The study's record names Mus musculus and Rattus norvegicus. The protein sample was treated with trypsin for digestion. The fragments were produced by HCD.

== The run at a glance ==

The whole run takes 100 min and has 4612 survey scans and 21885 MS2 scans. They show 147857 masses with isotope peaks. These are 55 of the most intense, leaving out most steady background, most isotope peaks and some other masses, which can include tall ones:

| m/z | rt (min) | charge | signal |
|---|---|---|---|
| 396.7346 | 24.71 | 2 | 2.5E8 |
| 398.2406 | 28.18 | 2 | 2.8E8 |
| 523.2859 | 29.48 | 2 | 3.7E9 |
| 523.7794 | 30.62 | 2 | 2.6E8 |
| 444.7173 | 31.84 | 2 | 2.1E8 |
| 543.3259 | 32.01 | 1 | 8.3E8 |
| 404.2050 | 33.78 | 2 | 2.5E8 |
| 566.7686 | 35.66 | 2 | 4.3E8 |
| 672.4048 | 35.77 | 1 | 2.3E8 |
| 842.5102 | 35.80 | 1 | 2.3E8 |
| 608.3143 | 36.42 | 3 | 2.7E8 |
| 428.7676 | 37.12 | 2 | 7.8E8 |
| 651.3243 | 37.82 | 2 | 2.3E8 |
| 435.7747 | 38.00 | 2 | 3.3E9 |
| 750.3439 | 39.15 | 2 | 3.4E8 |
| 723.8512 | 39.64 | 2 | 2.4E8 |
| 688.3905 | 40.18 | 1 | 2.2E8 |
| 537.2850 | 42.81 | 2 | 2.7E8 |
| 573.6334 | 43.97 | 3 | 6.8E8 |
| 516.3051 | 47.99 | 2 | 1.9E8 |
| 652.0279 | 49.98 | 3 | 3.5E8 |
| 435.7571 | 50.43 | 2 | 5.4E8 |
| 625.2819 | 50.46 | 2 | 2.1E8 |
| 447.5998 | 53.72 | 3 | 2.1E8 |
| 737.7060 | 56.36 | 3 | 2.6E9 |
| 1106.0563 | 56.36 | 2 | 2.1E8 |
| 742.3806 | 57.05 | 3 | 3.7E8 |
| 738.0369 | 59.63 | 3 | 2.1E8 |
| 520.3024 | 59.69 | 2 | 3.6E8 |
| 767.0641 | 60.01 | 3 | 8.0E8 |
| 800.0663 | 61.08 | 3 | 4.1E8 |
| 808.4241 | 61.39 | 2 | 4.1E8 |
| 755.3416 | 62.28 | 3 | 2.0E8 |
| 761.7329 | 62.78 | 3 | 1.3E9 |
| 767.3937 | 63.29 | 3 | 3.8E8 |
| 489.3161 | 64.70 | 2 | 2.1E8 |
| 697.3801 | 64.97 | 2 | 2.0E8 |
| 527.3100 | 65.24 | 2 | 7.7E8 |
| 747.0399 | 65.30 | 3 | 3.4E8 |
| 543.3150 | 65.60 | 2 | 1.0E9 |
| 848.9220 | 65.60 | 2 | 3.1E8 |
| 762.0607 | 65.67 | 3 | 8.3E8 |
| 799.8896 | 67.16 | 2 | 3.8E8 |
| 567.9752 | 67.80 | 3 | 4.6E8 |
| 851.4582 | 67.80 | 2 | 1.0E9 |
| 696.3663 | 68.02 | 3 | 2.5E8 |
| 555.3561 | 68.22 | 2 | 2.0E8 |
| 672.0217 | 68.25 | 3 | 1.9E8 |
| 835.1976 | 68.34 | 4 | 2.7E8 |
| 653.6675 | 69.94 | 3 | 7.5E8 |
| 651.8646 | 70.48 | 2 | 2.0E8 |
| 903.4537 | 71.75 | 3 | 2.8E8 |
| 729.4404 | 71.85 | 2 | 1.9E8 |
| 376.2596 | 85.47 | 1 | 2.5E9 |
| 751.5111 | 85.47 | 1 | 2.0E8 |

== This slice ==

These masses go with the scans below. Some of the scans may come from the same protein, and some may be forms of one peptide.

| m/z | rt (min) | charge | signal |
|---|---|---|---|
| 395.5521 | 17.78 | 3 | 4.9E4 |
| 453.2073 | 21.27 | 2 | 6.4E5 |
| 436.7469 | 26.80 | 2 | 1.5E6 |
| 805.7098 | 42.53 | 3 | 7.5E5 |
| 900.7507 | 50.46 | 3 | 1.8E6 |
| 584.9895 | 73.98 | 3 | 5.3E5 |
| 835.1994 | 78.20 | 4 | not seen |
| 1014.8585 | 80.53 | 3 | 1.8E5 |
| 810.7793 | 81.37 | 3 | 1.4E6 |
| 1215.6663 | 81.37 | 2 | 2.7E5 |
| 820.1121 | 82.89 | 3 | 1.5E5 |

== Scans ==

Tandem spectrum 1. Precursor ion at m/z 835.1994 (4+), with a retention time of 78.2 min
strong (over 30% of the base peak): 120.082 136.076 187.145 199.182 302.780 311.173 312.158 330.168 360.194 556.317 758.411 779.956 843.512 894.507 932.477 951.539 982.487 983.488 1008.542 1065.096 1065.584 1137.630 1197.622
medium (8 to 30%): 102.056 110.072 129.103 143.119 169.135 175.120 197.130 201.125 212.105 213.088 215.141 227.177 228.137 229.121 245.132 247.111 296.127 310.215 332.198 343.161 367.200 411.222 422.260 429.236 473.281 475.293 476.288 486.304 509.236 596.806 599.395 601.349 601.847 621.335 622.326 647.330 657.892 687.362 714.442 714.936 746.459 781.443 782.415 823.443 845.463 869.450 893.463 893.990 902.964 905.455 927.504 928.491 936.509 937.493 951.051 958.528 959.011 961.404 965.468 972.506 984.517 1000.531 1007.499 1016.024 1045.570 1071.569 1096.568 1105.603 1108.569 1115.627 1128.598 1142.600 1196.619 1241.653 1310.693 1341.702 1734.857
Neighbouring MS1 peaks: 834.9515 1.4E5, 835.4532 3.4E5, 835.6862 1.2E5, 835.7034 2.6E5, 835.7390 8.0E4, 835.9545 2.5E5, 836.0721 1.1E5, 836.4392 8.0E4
Suggested sequence: no reliable match

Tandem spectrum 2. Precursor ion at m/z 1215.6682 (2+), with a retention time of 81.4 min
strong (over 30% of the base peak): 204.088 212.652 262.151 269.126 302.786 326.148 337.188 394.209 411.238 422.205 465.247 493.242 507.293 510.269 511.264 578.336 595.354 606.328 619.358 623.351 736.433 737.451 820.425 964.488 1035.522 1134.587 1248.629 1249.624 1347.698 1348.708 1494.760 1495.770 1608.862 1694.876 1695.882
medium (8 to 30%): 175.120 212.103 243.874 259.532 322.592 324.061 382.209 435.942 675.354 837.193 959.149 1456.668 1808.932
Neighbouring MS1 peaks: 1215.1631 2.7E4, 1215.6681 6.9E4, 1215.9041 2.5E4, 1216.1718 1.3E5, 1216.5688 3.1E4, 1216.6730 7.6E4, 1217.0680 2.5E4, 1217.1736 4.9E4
Suggested sequence: GPNGLAILSLFVNVAGSSNPFLSR
Certainty: confident
Other contenders: none in contention
Annotation: {"y1": 175.12, "int PN": 212.10, "y2": 262.15, "b3": 269.13, "b4": 326.15, "int PNGL": 382.21, "b5-17": 422.21, "b6-17": 493.24, "b6": 510.27, "a7": 595.35, "b7-17": 606.33, "y5": 619.36, "b7": 623.35, "b8": 736.43, "y7": 820.43, "y9": 964.49, "y10": 1035.52, "y11": 1134.59, "y12": 1248.63, "y12 iso1": 1249.62, "y13": 1347.70, "y13 iso1": 1348.71, "y14": 1494.76, "y14 iso1": 1495.77, "y16": 1694.88, "y16 iso1": 1695.88}

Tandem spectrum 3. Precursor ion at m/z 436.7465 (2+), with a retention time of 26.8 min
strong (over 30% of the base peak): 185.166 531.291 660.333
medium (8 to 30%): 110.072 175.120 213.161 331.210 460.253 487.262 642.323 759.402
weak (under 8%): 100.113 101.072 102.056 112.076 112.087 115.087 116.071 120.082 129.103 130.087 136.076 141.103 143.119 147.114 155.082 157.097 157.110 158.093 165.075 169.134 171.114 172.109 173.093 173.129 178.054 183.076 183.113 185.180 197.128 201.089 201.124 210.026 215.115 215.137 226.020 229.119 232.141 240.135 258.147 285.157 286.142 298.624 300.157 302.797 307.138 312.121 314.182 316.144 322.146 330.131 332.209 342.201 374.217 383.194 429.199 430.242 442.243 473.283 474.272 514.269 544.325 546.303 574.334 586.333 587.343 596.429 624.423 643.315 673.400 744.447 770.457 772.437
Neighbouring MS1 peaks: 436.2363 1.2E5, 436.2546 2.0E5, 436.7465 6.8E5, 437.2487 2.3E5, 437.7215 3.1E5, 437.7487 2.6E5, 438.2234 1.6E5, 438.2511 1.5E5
Suggested sequence: LVEAEVGR
Certainty: confident
Other contenders: none in contention
Annotation: {"Imm-E": 102.06, "Imm-R-17": 112.09, "int VG-28": 129.10, "int VG": 157.10, "y1-18": 157.11, "y1-17": 158.09, "int EA-28": 173.09, "y1": 175.12, "int EA-18": 183.08, "a2": 185.17, "int EA": 201.09, "int VE-28": 201.12, "b2": 213.16, "y2-17": 215.12, "int VE": 229.12, "y2": 232.14, "int EVG": 286.14, "int VEA": 300.16, "int EAE-18": 312.12, "y3-17": 314.18, "int EAE": 330.13, "y3": 331.21, "b3": 342.20, "int VEAE": 429.20, "y4-18": 442.24, "y4": 460.25, "y5-17": 514.27, "y5": 531.29, "y6-18": 642.32, "y6": 660.33, "y7": 759.40}

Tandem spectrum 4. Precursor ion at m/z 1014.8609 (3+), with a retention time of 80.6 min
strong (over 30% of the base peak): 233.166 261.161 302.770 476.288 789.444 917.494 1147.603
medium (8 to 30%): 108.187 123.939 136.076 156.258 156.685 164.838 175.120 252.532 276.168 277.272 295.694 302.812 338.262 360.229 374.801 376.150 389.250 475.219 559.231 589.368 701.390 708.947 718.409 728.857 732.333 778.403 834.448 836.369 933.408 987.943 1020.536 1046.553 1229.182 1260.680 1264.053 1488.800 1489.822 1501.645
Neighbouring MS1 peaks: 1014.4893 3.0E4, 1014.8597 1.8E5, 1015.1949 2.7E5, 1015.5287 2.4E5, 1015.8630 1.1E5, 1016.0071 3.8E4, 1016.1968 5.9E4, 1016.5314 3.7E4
Suggested sequence: FIVPYDVWASNYVDLITEQAEISLTR
Certainty: confident
Other contenders: none in contention
Annotation: {"Imm-Y": 136.08, "y1": 175.12, "a2": 233.17, "b2": 261.16, "y2": 276.17, "b3": 360.23, "int PYD": 376.15, "y3": 389.25, "int VPYD": 475.22, "y4": 476.29, "y5": 589.37, "y6-17": 701.39, "y6": 718.41, "int PYDVWA": 732.33, "y7": 789.44, "b7": 834.45, "y8": 917.49, "b8": 1020.54, "y9": 1046.55, "y10": 1147.60, "y11": 1260.68, "y13": 1488.80}

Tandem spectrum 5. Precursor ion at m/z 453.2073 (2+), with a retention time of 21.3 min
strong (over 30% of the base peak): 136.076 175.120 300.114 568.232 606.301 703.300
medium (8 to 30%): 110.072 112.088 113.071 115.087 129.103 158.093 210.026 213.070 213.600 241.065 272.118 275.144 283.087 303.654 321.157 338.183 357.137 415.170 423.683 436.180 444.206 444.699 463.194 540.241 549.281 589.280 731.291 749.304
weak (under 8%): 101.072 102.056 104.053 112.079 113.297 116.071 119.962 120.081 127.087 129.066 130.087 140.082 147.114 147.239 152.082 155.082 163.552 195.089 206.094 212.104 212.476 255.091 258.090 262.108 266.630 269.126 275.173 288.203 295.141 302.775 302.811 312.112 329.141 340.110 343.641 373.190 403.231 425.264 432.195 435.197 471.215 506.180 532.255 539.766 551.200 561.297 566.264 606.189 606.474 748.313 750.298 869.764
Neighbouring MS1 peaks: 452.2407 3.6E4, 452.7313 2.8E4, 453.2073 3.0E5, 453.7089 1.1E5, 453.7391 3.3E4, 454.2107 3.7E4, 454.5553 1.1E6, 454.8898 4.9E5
Suggested sequence: C(pyrocam)RGPNYR
Certainty: tentative
Other contenders: none in contention
Annotation: {"Imm-R-17": 112.09, "int GP-28": 127.09, "Imm-Y": 136.08, "int GP": 155.08, "y1-17": 158.09, "y1": 175.12, "int PN": 212.10, "y4-17^2": 266.63, "int GPN": 269.13, "a2": 272.12, "y4^2": 275.14, "b2-17": 283.09, "y5-17^2": 295.14, "b2": 300.11, "y5^2": 303.65, "y2-17": 321.16, "a3": 329.14, "y2": 338.18, "b3-17": 340.11, "b3": 357.14, "y6-17^2": 373.19, "y3-17": 435.20, "b4-18": 436.18, "precursor-18^2": 444.21, "precursor-17^2": 444.70, "y4-17": 532.26, "a5": 540.24, "y4": 549.28, "b5-17": 551.20, "b5": 568.23, "y5-17": 589.28, "y5": 606.30, "a6": 703.30, "b6": 731.29}

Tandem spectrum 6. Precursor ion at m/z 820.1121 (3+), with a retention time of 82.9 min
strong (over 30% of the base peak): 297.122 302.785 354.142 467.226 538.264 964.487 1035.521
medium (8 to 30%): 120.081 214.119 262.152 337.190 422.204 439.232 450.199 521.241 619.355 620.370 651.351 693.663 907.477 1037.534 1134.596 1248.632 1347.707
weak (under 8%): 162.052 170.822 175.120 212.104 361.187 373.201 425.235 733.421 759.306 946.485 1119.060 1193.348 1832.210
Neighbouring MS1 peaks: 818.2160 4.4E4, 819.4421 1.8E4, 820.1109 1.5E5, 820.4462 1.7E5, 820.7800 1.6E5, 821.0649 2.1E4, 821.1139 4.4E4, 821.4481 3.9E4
Against scan 2, this peptide measures about 27.99 Da heavier. Shared peaks include scan 2's y1, y2, y5, y9, y10, y11, y12 and y13. Moved by the same mass: that scan's b3 to 297.12, b4 to 354.14, b6 to 538.26, b7 to 651.35.
Suggested sequence: (fo)-GPNGLAILSLFVNVAGSSNPFLSR
Certainty: fairly confident
Other contenders: none in contention
Annotation: {"Imm-F": 120.08, "y1": 175.12, "int PN": 212.10, "int VN": 214.12, "y2": 262.15, "b3": 297.12, "b4": 354.14, "int FVN": 361.19, "a5": 439.23, "b5-17": 450.20, "b5": 467.23, "b6-17": 521.24, "b6": 538.26, "y5": 619.36, "b7": 651.35, "y9-18": 946.49, "y9": 964.49, "y10": 1035.52, "y11": 1134.60, "y12": 1248.63, "y13": 1347.71}

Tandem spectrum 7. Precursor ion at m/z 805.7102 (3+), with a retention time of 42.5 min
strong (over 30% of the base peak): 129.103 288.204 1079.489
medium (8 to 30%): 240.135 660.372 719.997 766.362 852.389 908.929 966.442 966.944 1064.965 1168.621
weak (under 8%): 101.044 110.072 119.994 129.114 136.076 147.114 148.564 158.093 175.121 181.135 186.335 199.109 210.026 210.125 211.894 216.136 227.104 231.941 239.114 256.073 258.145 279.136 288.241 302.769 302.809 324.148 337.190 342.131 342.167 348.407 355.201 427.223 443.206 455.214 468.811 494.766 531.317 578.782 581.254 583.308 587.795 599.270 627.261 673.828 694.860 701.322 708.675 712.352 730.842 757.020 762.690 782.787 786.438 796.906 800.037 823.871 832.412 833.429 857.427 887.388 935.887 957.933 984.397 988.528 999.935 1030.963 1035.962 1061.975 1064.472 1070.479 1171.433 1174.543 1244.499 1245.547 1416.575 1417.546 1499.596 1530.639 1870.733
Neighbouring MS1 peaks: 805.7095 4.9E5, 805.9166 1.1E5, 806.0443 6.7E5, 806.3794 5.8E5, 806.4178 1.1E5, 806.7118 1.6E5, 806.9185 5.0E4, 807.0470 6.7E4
Suggested sequence: (ac)-SKPEDLGDANGDADRGDLSGDLR
Certainty: confident
Other contenders: none in contention
Annotation: {"Imm-R": 129.11, "y1-17": 158.09, "y1": 175.12, "int PE-28": 199.11, "int PE": 227.10, "b2-18": 240.14, "b2": 258.15, "y2": 288.20, "b3-18": 337.19, "int PED": 342.13, "b3": 355.20, "int PEDL": 455.21, "y9^2": 494.77, "y11-18^2": 578.78, "b5-18": 581.25, "y11^2": 587.80, "b5": 599.27, "int PEDLGD": 627.26, "y6": 660.37, "y13^2": 673.83, "b6": 712.35, "y21^3": 720.00, "y14^2": 730.84, "y22^3": 762.69, "y15^2": 766.36, "precursor-17^3": 800.04, "y16^2": 823.87, "y8": 832.41, "y17^2": 852.39, "y18^2": 908.93, "y19-17^2": 957.93, "y19^2": 966.44, "y19^2 iso1": 966.94, "y9": 988.53, "y20^2": 1030.96, "b21^2": 1064.47, "b21^2 iso1": 1064.97, "y21-18^2": 1070.48, "y21^2": 1079.49}

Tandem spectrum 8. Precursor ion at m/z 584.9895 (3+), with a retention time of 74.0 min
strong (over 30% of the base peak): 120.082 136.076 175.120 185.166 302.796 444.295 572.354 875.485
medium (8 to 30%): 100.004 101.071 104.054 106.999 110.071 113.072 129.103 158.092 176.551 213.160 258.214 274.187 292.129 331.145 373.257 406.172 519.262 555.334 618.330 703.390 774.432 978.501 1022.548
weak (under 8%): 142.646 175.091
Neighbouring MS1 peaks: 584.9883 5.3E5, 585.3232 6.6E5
Suggested sequence: LVYQNIFTAMQAVVR
Certainty: confident
Other contenders: none in contention
Annotation: {"Imm-Q": 101.07, "Imm-M": 104.05, "Imm-F": 120.08, "Imm-Y": 136.08, "y1-17": 158.09, "y1": 175.12, "a2": 185.17, "b2": 213.16, "y2": 274.19, "int YQ": 292.13, "int AMQ": 331.15, "y3": 373.26, "int YQN": 406.17, "y4": 444.30, "int YQNI": 519.26, "y5-17": 555.33, "y5": 572.35, "b5": 618.33, "y6": 703.39, "y7": 774.43, "y8": 875.49, "y9": 1022.55}

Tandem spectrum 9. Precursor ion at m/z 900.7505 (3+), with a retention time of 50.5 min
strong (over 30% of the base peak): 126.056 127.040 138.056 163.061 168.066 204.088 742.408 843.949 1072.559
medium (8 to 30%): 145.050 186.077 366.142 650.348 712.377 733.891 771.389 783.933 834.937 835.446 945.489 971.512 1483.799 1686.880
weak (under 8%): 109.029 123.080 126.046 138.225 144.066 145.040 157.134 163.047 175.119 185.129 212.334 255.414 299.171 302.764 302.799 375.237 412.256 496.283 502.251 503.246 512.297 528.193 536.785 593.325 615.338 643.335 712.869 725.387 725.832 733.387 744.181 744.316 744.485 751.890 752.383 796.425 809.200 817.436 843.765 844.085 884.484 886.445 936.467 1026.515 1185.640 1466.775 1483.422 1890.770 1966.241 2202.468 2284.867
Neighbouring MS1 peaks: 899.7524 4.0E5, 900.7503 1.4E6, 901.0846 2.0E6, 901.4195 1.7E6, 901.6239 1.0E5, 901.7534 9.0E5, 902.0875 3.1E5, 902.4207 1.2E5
Suggested sequence: ALN(HexNAc2Hex5)ITSLQMHSLR
Certainty: fairly confident
Other contenders: none in contention
Annotation: {"ox HexNAc fragment": 138.06, "ox HexNAc fragment": 144.07, "a2": 157.13, "ox HexNAc-2H2O": 168.07, "y1": 175.12, "b2": 185.13, "ox HexNAc-H2O": 186.08, "ox HexNAc": 204.09, "b3": 299.17, "ox HexHexNAc": 366.14, "y3": 375.24, "b4": 412.26, "b5-17": 496.28, "y4": 512.30, "ox Hex2HexNAc": 528.19, "y9^2": 536.79, "y10^2": 593.33, "y5": 643.34, "y11^2": 650.35, "Y0^2": 742.41, "y6": 771.39, "Y1^2": 843.95, "y7": 884.48, "Y2^2": 945.49, "y8": 971.51, "Y3^2": 1026.52, "y9": 1072.56, "y10": 1185.64, "Y0": 1483.80, "Y1": 1686.88}

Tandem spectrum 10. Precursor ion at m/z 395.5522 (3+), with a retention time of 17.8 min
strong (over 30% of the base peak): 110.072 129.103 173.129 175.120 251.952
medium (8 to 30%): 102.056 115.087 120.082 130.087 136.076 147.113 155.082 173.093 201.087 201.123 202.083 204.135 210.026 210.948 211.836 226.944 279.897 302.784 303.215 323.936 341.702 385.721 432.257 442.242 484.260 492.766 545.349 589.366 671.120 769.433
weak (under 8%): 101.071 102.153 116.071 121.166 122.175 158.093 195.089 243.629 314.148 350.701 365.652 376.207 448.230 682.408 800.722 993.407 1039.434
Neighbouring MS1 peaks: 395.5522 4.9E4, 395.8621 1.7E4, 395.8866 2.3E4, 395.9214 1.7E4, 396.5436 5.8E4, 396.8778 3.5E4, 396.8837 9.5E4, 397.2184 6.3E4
Suggested sequence: SLTNSHLEKR
Certainty: confident
Other contenders: none in contention
Annotation: {"Imm-E": 102.06, "Imm-H": 110.07, "y1-17": 158.09, "a2": 173.13, "y1": 175.12, "b2": 201.12, "y2": 303.22, "y5^2": 341.70, "y3": 432.26, "y7^2": 442.24, "y8-17^2": 484.26, "y8^2": 492.77, "y4": 545.35, "y5": 682.41, "y6": 769.43}

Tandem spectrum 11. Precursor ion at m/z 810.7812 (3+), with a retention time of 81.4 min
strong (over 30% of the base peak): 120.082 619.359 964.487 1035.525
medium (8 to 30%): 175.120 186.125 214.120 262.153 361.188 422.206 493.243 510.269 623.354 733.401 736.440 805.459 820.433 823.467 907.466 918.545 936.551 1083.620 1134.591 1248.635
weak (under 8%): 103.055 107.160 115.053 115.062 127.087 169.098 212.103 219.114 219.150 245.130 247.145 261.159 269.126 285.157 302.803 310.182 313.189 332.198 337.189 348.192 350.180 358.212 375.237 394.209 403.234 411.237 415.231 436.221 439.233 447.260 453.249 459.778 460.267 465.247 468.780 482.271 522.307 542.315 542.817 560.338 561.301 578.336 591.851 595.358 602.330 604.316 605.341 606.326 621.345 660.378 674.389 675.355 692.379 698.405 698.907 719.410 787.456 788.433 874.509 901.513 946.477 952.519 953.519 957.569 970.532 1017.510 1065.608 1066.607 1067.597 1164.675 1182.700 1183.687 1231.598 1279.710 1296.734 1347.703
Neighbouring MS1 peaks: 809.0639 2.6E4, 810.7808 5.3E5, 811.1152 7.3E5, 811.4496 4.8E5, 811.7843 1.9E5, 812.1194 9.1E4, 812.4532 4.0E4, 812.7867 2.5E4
Same neutral mass as scan 2, in a different charge state and at about the same time. Shared peaks include scan 2's y2, y5, y7, y9, y10, y11, y12 and y13.
Suggested sequence: GPNGLAILSLFVNVAGSSNPFLSR
Certainty: confident
Other contenders: none in contention
Annotation: {"Imm-F": 120.08, "a2": 127.09, "y1": 175.12, "int VN-28": 186.13, "int PN": 212.10, "int VN": 214.12, "int FV-28": 219.15, "int PF": 245.13, "int FV": 247.15, "int LF": 261.16, "y2": 262.15, "b3": 269.13, "int NGL": 285.16, "y5^2": 310.18, "int VNV": 313.19, "int SLF": 348.19, "y3-17": 358.21, "int FVN": 361.19, "y3": 375.24, "a5": 411.24, "b5-17": 422.21, "b5": 439.23, "int SLFV": 447.26, "int PNGLA": 453.25, "a6": 482.27, "b6-17": 493.24, "b6": 510.27, "y4": 522.31, "a7": 595.36, "y5-17": 602.33, "b7-18": 605.34, "b7-17": 606.33, "y5": 619.36, "b7": 623.35, "b8-17": 719.41, "y6": 733.40, "b8": 736.44, "b9-18": 805.46, "y7": 820.43, "b9": 823.47, "y8": 907.47, "b10-18": 918.55, "b10": 936.55, "y9-18": 946.48, "y18-17^2": 952.52, "y9": 964.49, "y10-18": 1017.51, "y10": 1035.53, "b11-18": 1065.61, "b11-17": 1066.61, "b11": 1083.62, "y11": 1134.59, "b12-18": 1164.68, "b12": 1182.70, "y12-17": 1231.60, "y12": 1248.64, "b13-17": 1279.71, "b13": 1296.73, "y13": 1347.70}

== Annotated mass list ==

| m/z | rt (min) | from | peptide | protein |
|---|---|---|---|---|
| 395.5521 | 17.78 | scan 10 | SLTNSHLEKR | Slc38a1 |
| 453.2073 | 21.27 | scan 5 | C(pyrocam)RGPNYR (only a guess) | Ca11, if the peptide is right |
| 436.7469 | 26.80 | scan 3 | LVEAEVGR | Pcdh8 |
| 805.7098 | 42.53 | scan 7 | (ac)-SKPEDLGDANGDADRGDLSGDLR | Acot8 |
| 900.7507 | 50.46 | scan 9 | ALN(HexNAc2Hex5)ITSLQMHSLR | Ca11 |
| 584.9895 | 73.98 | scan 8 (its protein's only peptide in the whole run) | LVYQNIFTAMQAVVR | Gna11 (rests on one peptide) |
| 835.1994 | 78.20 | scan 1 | no label | - |
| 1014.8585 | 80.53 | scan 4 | FIVPYDVWASNYVDLITEQAEISLTR | Lamp5 |
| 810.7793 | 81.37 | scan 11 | GPNGLAILSLFVNVAGSSNPFLSR | Ca11 |
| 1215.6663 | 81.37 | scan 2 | GPNGLAILSLFVNVAGSSNPFLSR | Ca11 |
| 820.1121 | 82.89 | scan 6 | (fo)-GPNGLAILSLFVNVAGSSNPFLSR | Ca11 |

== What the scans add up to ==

- Scans 2, 6, 9 and 11: 2 peptides of Carbonic anhydrase-related protein 11 (Ca11, O70354, Mus musculus). These scans cover residues 177-200 and 258-270 of its 328 residues. Scan 5 may belong here too.